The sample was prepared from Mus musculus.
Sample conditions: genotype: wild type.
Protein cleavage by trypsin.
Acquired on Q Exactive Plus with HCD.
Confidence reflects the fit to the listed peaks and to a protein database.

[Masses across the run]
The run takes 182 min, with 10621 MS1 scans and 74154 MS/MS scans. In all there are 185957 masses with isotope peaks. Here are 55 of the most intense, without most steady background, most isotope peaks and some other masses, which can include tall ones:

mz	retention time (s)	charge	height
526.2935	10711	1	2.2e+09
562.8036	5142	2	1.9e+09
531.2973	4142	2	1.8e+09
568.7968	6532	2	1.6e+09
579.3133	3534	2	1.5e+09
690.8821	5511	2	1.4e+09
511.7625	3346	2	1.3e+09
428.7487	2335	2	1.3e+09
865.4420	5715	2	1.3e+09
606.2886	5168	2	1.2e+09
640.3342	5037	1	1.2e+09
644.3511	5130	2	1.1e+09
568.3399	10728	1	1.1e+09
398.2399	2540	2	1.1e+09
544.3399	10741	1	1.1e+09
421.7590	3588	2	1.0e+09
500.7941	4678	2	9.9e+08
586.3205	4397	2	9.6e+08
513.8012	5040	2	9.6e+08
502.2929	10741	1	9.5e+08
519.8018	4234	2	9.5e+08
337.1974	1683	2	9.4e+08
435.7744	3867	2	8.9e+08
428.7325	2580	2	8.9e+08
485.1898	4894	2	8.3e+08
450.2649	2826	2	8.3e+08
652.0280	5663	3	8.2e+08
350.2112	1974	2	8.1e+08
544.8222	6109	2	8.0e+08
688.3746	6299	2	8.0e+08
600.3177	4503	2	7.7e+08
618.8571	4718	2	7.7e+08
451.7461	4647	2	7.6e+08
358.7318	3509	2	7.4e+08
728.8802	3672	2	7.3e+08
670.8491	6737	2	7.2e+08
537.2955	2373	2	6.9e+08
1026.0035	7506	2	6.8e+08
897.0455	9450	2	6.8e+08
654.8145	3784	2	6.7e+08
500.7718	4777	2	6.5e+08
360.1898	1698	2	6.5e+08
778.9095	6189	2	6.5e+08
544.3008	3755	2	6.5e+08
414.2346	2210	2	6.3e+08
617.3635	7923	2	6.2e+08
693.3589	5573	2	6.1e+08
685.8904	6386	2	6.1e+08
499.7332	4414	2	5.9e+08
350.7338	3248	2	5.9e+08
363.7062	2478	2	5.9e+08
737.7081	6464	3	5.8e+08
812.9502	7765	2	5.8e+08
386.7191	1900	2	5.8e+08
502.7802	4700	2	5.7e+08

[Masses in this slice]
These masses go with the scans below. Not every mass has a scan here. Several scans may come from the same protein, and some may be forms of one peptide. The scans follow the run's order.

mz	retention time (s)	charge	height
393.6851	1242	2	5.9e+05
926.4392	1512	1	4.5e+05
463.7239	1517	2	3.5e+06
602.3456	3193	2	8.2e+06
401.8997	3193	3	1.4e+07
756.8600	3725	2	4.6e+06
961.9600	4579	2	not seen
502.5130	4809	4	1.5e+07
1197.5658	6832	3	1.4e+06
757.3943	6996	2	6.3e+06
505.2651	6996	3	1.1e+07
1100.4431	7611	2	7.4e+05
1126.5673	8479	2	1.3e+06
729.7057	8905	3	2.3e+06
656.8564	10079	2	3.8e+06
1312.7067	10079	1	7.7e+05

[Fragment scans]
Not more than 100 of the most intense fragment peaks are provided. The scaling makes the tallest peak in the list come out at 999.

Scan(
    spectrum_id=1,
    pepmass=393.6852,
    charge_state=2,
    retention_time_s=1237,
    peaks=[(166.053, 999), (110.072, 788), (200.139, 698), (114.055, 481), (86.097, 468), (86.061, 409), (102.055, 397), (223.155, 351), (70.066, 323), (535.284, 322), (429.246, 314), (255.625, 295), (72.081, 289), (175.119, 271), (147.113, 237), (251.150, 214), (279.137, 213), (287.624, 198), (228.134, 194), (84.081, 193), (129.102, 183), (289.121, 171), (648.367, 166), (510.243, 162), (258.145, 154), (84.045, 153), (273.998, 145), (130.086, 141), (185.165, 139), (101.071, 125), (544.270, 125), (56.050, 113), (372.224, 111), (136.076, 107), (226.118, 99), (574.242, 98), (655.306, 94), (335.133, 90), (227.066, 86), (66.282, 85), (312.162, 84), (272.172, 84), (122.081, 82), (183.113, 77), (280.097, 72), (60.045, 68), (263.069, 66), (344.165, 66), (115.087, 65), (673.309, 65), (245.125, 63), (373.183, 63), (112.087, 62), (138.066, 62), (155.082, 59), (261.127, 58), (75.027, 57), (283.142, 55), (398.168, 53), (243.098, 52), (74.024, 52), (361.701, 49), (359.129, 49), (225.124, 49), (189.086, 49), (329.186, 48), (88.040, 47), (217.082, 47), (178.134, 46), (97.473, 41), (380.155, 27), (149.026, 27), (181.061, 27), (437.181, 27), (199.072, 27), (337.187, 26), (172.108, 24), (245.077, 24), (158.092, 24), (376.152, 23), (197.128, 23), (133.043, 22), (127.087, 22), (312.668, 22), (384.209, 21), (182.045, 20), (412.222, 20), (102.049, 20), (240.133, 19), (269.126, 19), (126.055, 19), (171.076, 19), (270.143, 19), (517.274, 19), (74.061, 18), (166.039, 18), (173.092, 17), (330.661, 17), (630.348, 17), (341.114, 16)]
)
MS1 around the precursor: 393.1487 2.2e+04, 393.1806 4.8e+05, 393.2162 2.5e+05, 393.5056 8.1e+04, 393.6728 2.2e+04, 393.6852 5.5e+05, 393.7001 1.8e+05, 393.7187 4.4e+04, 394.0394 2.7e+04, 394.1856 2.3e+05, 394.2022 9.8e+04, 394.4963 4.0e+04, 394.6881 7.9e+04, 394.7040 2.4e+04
Candidate: (ac)-AEDGPQK
Match probability: 99%
Protein: Olfactory marker protein (Omp, Q64288)
Explained peaks:
imm. P	70.066
imm. E-H2O	84.045
imm. K-NH3	84.081
a1	86.061
imm. D	88.040
imm. Q	101.071
imm. E	102.055
b1	114.055
y1-H2O	129.102
y1-NH3	130.086
y1	147.113
b2	243.098
y2-NH3	258.145
internal GPQ	283.142
y3	372.224
internal DGPQ	398.168
y4-NH3	412.222
y4	429.246
y5	544.270
y6-H2O	655.306
y6	673.309

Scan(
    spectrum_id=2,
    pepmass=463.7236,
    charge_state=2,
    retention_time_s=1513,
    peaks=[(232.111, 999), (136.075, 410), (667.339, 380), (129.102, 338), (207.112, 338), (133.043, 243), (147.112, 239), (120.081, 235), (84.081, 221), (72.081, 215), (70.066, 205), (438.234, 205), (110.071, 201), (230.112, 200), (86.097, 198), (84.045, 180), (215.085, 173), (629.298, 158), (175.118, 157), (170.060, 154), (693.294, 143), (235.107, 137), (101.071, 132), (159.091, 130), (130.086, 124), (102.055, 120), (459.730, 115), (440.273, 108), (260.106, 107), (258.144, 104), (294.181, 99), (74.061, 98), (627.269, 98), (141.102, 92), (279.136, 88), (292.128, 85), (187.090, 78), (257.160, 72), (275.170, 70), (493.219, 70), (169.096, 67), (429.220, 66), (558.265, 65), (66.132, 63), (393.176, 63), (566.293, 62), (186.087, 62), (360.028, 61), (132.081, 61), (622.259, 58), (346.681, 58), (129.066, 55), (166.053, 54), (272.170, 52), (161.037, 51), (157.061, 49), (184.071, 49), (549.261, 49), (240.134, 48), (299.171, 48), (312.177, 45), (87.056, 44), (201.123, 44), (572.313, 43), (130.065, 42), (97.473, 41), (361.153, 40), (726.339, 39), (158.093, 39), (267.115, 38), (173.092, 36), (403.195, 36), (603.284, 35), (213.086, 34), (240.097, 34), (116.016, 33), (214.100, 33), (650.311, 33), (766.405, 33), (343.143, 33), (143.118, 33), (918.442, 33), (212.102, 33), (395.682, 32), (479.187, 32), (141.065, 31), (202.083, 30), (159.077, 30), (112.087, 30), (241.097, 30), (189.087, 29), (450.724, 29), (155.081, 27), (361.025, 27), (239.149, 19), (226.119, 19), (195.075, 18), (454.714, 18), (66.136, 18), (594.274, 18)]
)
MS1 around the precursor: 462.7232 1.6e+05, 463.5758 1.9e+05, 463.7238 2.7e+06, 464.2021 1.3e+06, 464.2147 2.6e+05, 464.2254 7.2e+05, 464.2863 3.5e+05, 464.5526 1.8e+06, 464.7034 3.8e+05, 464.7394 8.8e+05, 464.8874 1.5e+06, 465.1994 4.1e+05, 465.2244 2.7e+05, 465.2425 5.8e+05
Candidate: C(cam)VTQYQK
Match probability: 99%
Protein: Major prion protein (Prnp, P04925)
Explained peaks:
imm. V	72.081
imm. T	74.061
imm. Q-NH3	84.045
imm. K-NH3	84.081
imm. Q	101.071
y1-H2O	129.102
y1-NH3	130.086
a1	133.043
imm. Y	136.075
y1	147.112
a2	232.111
y2-H2O	257.160
y2-NH3	258.144
b2	260.106
y2	275.170
b3-H2O	343.143
b3	361.153
internal TQY	393.176
y3	438.234
precursor-H2O²⁺	454.714
y4-NH3	549.261
y4	566.293
y5-NH3	650.311
y5	667.339
y6	766.405

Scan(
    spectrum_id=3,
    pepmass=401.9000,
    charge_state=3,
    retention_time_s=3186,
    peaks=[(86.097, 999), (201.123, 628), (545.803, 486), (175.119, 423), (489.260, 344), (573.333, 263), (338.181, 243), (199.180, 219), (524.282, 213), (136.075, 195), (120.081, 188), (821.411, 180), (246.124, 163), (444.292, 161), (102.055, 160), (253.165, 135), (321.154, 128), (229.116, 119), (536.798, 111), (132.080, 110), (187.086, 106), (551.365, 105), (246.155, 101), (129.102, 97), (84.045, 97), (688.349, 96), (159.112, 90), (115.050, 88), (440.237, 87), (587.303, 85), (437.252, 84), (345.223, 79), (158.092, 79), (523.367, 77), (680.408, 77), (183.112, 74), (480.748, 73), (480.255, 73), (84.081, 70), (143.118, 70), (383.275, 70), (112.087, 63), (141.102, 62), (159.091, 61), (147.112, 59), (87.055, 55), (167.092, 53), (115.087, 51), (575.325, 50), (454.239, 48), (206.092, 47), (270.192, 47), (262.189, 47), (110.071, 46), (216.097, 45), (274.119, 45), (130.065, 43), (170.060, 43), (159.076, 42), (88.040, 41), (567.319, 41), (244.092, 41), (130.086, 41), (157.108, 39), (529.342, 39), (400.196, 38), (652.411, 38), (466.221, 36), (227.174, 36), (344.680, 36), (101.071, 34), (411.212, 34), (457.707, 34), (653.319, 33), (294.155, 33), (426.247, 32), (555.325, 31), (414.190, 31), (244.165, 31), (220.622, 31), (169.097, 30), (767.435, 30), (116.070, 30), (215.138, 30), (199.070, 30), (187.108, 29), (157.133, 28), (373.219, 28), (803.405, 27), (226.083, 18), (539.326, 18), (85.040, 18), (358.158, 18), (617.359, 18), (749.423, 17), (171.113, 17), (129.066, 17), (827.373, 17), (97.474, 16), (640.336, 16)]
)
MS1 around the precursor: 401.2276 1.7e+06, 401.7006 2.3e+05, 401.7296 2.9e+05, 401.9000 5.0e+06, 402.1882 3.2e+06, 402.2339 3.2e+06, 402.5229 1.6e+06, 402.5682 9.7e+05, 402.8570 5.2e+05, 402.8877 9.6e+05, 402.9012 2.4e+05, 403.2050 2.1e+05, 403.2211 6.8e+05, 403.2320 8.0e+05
Candidate: LIRPAESVYR
Match probability: 99%
Protein: Olfactory marker protein (Omp, Q64288)
Explained peaks:
imm. E-H2O	84.045
imm. L/I	86.097
imm. E	102.055
imm. R-NH3	112.087
imm. Y	136.075
internal PA-CO	141.102
y1-H2O	157.108
y1-NH3	158.092
internal SV-CO	159.112
internal PA	169.097
y1	175.119
internal SV	187.108
a2	199.180
b2	227.174
internal IR	270.192
y2-NH3	321.154
y2	338.181
b3	383.275
y7²⁺	411.212
y3	437.252
internal RPAE	454.239
y8-H2O²⁺	480.255
y8-NH3²⁺	480.748
y8²⁺	489.260
a5	523.367
y4	524.282
y9-H2O²⁺	536.798
y9²⁺	545.803
b5	551.365
a6	652.411
y5	653.319
b6	680.408
b7-H2O	749.423
b7	767.435
y7-H2O	803.405
y7	821.411

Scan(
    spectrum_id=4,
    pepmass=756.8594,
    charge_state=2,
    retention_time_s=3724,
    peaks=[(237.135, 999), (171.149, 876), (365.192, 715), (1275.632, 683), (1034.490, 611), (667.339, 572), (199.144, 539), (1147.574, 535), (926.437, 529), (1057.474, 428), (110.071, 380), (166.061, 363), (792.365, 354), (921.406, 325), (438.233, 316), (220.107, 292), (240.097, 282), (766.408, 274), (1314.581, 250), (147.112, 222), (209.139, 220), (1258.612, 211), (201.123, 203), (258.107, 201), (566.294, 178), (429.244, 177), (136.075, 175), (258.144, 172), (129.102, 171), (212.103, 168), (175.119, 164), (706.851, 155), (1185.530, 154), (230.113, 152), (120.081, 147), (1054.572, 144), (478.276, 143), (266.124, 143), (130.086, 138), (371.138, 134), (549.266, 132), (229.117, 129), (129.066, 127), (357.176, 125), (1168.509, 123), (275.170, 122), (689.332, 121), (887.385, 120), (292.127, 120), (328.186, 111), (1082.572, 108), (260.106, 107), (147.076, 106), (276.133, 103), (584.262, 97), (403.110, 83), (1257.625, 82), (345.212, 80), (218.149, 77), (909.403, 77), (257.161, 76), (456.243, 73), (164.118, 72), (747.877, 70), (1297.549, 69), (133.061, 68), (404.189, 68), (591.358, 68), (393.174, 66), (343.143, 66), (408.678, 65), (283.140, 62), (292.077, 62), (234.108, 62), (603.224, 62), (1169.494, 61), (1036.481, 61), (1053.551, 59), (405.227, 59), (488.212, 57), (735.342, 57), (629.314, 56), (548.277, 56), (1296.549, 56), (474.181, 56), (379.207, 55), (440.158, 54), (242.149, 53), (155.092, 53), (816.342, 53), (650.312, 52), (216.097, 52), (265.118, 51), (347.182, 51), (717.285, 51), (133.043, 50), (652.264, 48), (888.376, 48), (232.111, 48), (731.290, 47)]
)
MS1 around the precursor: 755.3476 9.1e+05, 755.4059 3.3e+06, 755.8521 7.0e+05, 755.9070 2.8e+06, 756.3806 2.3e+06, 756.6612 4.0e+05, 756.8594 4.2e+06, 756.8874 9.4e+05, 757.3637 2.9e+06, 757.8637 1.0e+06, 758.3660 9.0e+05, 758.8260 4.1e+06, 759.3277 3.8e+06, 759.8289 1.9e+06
Relative to scan 2, the neutral mass is about 586.27 Da heavier. Recurring here: scan 2's y1, y2, y3, y4, y5 and y6.
Candidate: VVEQMC(cam)VTQYQK
Match probability: 90%
Protein: Major prion protein (Prnp, P04925)
Explained peaks:
y1-H2O	129.102
y1-NH3	130.086
imm. C(cam)	133.043
imm. Y	136.075
y1	147.112
a2	171.149
b2	199.144
y2-H2O	257.161
y2-NH3	258.144
y2	275.170
b3	328.186
internal VEQ	357.176
internal TQY	393.174
y3	438.233
b4	456.243
internal VEQM	488.212
y4-H2O	548.277
y4-NH3	549.266
y4	566.294
y9-H2O²⁺	584.262
y5-NH3	650.312
y5	667.339
y6	766.408
y7-NH3	909.403
y7	926.437
y8	1057.474
y9-NH3	1168.509
y9	1185.530
y10-NH3	1297.549
y10	1314.581
Apparently also in the isolation window: VHQILEGSNEVMR, 2+, precursor 756.38. Ions: y1 175.119, b2 237.135, b3 365.192, y3 405.227, b4 478.276, b5 591.358, y6 735.342, y7 792.365, y8 921.406, y9 1034.490, y10 1147.574, y11 1275.632

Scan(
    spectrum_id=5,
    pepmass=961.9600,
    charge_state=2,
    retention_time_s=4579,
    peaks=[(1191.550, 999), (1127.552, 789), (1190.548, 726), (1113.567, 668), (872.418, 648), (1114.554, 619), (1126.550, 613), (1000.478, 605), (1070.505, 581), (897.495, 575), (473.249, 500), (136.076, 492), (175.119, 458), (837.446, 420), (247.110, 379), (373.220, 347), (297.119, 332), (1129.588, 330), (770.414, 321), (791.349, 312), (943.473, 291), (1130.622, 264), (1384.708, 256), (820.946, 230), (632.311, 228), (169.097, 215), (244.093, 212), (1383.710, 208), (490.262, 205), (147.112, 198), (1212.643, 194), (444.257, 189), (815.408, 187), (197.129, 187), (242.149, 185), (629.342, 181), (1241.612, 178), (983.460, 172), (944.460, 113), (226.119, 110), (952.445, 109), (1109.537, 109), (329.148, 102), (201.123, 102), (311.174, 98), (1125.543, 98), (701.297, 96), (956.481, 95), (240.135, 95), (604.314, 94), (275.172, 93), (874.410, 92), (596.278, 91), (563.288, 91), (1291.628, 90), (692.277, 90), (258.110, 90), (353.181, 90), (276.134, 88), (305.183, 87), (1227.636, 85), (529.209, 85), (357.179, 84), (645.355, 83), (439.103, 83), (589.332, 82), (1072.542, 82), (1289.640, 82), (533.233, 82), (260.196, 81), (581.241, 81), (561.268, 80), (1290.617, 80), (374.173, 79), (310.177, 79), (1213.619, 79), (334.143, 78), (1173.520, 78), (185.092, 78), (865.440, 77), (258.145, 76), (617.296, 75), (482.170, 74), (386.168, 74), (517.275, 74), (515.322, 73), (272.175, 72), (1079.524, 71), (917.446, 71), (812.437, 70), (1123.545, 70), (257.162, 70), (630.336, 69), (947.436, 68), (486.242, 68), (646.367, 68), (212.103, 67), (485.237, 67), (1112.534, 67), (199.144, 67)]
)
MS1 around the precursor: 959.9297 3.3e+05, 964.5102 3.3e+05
Candidate: no peptide assigned

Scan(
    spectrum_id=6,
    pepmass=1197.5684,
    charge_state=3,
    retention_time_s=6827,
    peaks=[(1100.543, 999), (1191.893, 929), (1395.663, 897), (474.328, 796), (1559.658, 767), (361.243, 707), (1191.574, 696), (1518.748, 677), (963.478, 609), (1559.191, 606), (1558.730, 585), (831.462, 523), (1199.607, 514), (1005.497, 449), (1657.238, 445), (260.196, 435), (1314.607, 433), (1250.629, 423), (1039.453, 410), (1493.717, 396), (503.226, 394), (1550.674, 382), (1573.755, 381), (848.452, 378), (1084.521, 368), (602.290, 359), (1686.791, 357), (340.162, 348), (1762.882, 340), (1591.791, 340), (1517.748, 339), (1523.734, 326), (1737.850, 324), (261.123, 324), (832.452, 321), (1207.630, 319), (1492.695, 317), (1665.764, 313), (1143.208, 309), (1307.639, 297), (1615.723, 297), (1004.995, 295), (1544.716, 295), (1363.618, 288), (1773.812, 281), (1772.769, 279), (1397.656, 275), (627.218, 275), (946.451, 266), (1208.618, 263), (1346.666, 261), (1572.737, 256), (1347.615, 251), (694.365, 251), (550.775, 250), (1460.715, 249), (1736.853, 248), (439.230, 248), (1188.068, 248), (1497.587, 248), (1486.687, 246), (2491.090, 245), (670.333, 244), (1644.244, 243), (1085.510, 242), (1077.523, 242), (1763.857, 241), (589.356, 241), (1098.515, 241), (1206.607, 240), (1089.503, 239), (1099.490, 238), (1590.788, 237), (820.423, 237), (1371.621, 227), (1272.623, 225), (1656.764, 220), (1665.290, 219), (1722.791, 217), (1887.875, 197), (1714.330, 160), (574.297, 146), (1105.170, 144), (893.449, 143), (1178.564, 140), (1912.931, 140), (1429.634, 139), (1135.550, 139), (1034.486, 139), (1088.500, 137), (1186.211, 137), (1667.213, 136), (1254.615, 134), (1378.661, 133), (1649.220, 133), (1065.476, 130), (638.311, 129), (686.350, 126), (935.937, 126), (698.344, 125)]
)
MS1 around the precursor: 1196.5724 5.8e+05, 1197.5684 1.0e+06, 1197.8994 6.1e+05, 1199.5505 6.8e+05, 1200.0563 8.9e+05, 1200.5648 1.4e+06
Candidate: YPNQVYYRPVDQYSNQNNFVHDC(cam)VN(deam)ITIK at M+1
Match probability: 90%
Protein: Major prion protein (Prnp, P04925)
Explained peaks:
y2	260.196
b2	261.123
internal PNQ	340.162
y3	361.243
internal PNQV	439.230
y4	474.328
b4	503.226
y9²⁺	550.775
a5	574.297
y5	589.356
b5	602.290
b11²⁺	698.344
y7	848.452
b15-NH3²⁺	935.937
y8-NH3	946.451
y8	963.478
b17²⁺	1065.476
b8	1084.521
y18-NH3²⁺	1089.503
y9	1100.543
precursor-NH3³⁺	1191.574
y10	1199.607
y11	1346.666
b22²⁺	1371.621
b11-NH3	1378.661
b11	1395.663
y12	1460.715
b12	1523.734
b27-H2O²⁺	1656.764
b27-NH3²⁺	1657.238
y27²⁺	1665.290
b27²⁺	1665.764
b13	1686.791
b14	1773.812
b15	1887.875

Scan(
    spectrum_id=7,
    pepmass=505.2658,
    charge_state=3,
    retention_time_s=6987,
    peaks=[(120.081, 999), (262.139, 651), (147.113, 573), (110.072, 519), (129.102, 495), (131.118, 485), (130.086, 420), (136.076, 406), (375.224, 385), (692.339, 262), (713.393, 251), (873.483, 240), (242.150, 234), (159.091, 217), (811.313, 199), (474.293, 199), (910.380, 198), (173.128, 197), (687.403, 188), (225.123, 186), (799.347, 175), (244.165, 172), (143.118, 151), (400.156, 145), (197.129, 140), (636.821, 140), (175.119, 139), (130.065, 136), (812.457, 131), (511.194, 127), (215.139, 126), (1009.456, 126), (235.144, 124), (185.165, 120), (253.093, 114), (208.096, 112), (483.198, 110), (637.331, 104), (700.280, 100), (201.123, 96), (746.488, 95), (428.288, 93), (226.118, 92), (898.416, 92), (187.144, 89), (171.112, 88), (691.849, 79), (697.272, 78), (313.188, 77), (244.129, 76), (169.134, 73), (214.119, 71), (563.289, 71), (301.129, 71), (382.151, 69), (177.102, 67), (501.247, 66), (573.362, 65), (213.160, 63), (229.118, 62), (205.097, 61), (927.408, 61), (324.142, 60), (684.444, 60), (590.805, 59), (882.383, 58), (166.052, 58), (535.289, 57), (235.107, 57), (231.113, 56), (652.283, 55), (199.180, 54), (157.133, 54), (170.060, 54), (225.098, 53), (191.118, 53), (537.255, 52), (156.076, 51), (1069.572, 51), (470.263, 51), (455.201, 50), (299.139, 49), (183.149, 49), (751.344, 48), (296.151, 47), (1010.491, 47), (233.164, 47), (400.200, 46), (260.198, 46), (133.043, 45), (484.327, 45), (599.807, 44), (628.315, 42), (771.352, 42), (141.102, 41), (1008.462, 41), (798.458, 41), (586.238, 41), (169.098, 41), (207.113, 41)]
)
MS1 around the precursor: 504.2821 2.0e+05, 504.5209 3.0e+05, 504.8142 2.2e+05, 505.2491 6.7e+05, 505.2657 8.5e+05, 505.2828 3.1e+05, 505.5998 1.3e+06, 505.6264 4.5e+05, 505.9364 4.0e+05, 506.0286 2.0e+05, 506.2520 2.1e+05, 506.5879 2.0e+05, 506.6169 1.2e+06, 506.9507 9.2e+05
Candidate: LQFDHWNVVLDK
Match probability: 99%
Protein: Olfactory marker protein (Omp, Q64288)
Explained peaks:
imm. H	110.072
imm. F	120.081
y1-H2O	129.102
y1-NH3	130.086
y1	147.113
imm. W	159.091
internal VL-CO	185.165
internal LD-CO	201.123
internal VL	213.160
internal NV	214.119
internal DH-CO	225.098
b2-NH3	225.123
internal LD	229.118
b2	242.150
y2-H2O	244.129
internal DH	253.093
y2	262.139
internal HW-CO	296.151
internal WN	301.129
internal NVV	313.188
internal HW	324.142
y3	375.224
internal WNV	400.200
y4	474.293
internal HWNV	537.255
y9²⁺	563.289
y5	573.362
internal FDHW	586.238
y10²⁺	636.821
y6	687.403
y11-H2O²⁺	691.849
y11-NH3²⁺	692.339
y7	873.483

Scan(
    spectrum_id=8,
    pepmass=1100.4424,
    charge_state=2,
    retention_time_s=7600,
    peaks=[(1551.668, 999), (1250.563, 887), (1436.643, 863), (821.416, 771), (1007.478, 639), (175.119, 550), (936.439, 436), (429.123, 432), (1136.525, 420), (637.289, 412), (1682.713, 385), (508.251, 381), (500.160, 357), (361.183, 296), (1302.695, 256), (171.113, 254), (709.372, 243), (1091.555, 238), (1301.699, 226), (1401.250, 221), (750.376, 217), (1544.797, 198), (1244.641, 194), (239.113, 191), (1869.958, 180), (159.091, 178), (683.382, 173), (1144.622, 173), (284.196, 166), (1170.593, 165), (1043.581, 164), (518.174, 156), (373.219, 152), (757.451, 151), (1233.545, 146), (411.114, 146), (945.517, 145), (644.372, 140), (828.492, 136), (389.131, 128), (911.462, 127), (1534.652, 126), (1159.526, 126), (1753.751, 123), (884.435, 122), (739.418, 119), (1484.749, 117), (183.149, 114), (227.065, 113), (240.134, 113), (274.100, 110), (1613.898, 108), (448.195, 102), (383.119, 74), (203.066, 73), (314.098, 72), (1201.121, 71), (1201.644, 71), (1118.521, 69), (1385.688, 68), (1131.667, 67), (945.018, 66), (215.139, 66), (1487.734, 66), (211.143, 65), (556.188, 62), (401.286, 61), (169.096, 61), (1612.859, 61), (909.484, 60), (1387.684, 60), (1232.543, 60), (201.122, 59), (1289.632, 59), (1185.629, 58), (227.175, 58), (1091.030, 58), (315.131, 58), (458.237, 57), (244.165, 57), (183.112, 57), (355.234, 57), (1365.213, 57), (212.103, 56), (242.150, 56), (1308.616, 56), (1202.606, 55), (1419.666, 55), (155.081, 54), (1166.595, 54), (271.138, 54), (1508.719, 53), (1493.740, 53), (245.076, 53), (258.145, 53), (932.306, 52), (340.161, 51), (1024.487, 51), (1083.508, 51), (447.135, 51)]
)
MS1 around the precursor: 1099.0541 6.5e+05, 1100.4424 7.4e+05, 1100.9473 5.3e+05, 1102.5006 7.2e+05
Candidate: EDSDAMDWNEADALEFGER
Match probability: 99%
Protein: Olfactory marker protein (Omp, Q64288)
Explained peaks:
imm. W	159.091
y1	175.119
internal DS	203.066
b2-H2O	227.065
b2	245.076
b3-H2O	314.098
internal NEA	315.131
y3	361.183
internal DSDA	389.131
b4-H2O	429.123
b4	447.135
b5-H2O	500.160
y4	508.251
b5	518.174
y5	637.289
y6	750.376
y7	821.416
b8-H2O	932.306
y8	936.439
y9	1007.478
y10-H2O	1118.521
y10	1136.525
y11-H2O	1232.543
y11-NH3	1233.545
y11	1250.563
y12	1436.643
y13-NH3	1534.652
y13	1551.668
y14	1682.713
y15	1753.751

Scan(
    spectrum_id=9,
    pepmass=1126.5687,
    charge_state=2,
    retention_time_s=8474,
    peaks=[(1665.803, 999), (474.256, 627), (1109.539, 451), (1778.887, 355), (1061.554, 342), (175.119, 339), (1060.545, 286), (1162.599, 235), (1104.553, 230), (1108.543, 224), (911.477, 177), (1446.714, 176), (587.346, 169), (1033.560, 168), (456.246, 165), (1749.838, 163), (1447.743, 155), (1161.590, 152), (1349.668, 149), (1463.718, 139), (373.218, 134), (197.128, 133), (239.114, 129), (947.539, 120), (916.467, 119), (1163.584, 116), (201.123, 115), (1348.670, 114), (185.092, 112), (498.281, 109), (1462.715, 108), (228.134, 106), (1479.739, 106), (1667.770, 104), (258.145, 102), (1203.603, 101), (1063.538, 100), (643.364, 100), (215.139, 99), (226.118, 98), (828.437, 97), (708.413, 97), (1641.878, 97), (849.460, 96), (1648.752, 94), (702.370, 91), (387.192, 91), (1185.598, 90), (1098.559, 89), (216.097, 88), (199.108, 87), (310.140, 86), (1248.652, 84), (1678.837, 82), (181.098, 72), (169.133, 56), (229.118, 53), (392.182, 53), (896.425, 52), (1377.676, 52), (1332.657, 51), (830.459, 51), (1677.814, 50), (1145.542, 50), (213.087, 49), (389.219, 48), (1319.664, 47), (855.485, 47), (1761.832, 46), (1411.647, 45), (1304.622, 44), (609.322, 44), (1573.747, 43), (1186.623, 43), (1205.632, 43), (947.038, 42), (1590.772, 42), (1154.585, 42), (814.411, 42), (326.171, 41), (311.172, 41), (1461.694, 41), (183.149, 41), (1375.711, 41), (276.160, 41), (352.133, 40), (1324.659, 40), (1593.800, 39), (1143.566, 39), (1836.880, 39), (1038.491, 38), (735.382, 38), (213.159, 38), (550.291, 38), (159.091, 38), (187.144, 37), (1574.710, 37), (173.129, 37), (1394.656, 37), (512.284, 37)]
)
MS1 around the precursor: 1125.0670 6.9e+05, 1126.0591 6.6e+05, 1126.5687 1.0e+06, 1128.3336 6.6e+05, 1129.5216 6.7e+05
Candidate: RNLNPIFNESFAFDIPTEK
Match probability: 95%
Protein: Synaptotagmin-7 (Syt7, Q9R0N7)
Explained peaks:
y2-H2O	258.145
y2	276.160
internal DIP	326.171
y4-H2O	456.246
y4	474.256
b4	498.281
y5	587.346
y6	702.370
b6	708.413
b7	855.485
b9	1098.559
y10	1154.585
b10	1185.598
b11	1332.657
b14-NH3	1648.752
b14	1665.803
b15-NH3	1761.832
b15	1778.887

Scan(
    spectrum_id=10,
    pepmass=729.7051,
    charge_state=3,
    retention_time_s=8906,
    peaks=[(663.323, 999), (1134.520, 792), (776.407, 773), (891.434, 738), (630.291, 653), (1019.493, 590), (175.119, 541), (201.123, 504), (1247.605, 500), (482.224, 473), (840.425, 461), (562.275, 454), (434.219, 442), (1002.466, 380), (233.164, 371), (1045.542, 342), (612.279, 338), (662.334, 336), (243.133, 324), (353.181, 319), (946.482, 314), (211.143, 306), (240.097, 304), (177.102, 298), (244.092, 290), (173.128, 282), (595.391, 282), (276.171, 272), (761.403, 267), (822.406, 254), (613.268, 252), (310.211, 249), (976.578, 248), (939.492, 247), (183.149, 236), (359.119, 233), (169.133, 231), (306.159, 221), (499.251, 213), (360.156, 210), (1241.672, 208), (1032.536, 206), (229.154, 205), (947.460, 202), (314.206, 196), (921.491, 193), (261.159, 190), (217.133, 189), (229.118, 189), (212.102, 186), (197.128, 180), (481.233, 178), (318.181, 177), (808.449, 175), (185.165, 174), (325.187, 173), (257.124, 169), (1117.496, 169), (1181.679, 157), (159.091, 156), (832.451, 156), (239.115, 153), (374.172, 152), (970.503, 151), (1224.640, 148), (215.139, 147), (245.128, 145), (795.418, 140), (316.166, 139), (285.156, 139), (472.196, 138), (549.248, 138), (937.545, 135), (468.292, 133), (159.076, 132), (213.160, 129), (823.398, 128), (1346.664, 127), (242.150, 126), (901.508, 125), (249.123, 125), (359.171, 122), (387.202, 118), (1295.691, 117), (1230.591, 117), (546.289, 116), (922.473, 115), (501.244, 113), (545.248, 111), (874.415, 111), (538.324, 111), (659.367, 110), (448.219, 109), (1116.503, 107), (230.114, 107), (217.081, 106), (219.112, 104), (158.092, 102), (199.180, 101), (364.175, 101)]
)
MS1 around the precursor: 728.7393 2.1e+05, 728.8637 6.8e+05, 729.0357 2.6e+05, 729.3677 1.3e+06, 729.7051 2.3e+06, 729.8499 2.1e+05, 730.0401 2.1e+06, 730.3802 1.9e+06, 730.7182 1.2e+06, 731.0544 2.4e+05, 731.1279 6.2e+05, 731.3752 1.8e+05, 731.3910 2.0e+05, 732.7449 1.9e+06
Candidate: QQLEMPLVLDQDLTQQMR at M+1
Match probability: 99%
Protein: Olfactory marker protein (Omp, Q64288)
Explained peaks:
y1-NH3	158.092
y1	175.119
internal PL-CO	183.149
internal LV-CO	185.165
internal LT-H2O	197.128
internal LD-CO	201.123
internal PL	211.143
internal TQ-H2O	212.102
internal LV	213.160
internal LT	215.139
internal LD	229.118
internal TQ	230.114
b2-H2O	239.115
b2-NH3	240.097
internal QL	242.150
internal LE	243.133
internal DQ	244.092
b2	257.124
y2	306.159
internal PLV	310.211
b3-NH3	353.181
internal DQD	359.119
internal LEM	374.172
y3	434.219
b4-NH3	482.224
b4	499.251
y8-H2O²⁺	501.244
internal PLVLD	538.324
y4-NH3	545.248
y4	562.275
b5-H2O	612.279
b5-NH3	613.268
b5	630.291
y5	663.323
y6	776.407
b7-NH3	823.398
b7	840.425
y7-NH3	874.415
y7	891.434
b8-H2O	921.491
b8-NH3	922.473
b8	939.492
y8-NH3	1002.466
y8	1019.493
y9-H2O	1116.503
y9-NH3	1117.496
y9	1134.520
y10	1247.605
y11	1346.664

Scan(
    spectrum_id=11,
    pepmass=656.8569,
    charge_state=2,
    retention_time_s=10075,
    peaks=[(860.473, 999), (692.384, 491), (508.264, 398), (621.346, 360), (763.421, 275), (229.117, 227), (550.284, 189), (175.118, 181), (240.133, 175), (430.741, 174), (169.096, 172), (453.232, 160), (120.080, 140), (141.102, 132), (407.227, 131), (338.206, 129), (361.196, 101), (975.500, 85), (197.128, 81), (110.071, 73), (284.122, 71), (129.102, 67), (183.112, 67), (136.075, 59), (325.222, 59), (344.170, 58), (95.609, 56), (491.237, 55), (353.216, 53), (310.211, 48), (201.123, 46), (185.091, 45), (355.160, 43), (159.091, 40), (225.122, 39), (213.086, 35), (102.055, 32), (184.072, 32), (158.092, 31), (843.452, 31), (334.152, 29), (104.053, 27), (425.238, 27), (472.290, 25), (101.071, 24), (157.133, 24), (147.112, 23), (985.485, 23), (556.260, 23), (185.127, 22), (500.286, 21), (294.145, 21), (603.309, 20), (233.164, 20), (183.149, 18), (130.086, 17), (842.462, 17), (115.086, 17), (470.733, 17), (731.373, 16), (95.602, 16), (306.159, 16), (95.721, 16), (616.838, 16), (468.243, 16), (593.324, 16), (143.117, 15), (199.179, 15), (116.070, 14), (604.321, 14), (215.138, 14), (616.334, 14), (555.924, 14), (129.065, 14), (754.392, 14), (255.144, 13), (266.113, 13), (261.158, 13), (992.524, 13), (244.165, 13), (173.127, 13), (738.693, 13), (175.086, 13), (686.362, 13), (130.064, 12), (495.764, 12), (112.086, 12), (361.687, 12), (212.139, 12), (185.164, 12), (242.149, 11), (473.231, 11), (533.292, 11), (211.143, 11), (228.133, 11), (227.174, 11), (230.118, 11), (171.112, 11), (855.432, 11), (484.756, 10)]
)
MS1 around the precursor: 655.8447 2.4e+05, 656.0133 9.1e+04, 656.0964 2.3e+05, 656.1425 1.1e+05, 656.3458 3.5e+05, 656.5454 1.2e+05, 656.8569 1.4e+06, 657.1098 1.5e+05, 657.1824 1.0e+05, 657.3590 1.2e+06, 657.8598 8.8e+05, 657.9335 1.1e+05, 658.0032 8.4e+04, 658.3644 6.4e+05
Candidate: (pyro)-QLLDPAAIFWR
Match probability: 99%
Protein: Olfactory marker protein (Omp, Q64288)
Explained peaks:
imm. Q	101.071
imm. R-NH3	112.086
imm. F	120.080
internal PA-CO	141.102
internal AI-CO	157.133
y1-NH3	158.092
imm. W	159.091
internal PA	169.096
y1	175.118
internal DP-CO	185.091
internal AI	185.127
a2	197.128
internal LL-CO	199.179
internal LD-CO	201.123
internal DP	213.086
b2	225.122
internal LL	227.174
internal LD	229.117
internal IF-CO	233.164
internal PAA	240.133
internal IF	261.158
internal DPA	284.122
internal FW-CO	306.159
a3	310.211
internal FW	334.152
b3	338.206
y2-NH3	344.170
internal PAAI	353.216
internal DPAA	355.160
y2	361.196
a4	425.238
y7²⁺	430.741
b4	453.232
y3-NH3	491.237
internal PAAIF	500.286
y3	508.264
b5	550.284
b6-H2O	603.309
y4-NH3	604.321
y4	621.346
internal PAAIFW	686.362
y5	692.384
y6	763.421
y7-NH3	843.452
y7	860.473
y8	975.500

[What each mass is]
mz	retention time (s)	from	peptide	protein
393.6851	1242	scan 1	(ac)-AEDGPQK	Omp
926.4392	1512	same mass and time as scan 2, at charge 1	C(cam)VTQYQK	Prnp
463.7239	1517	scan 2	C(cam)VTQYQK	Prnp
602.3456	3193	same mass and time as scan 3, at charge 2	LIRPAESVYR	Omp
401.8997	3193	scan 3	LIRPAESVYR	Omp
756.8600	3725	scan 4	VVEQMC(cam)VTQYQK	Prnp
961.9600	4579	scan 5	unlabelled	-
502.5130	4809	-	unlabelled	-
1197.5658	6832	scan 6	YPNQVYYRPVDQYSNQNNFVHDC(cam)VN(deam)ITIK at M+1	Prnp
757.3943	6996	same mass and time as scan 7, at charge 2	LQFDHWNVVLDK	Omp
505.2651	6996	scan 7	LQFDHWNVVLDK	Omp
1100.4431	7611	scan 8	EDSDAMDWNEADALEFGER	Omp
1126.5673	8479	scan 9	RNLNPIFNESFAFDIPTEK	Syt7
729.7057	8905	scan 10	QQLEMPLVLDQDLTQQMR at M+1	Omp
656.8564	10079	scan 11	(pyro)-QLLDPAAIFWR	Omp
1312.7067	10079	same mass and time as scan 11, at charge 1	(pyro)-QLLDPAAIFWR	Omp

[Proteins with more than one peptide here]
- Scans 1, 3, 7, 8, 10 and 11: 6 peptides of Olfactory marker protein (Omp, Q64288). These scans cover residues 2-26, 45-54, 63-74, 98-108 and 110-128 of its 163 residues.
- Scans 2, 4 and 6: 3 peptides of Major prion protein (Prnp, P04925). These scans cover residues 156-184 and 208-219 of its 254 residues.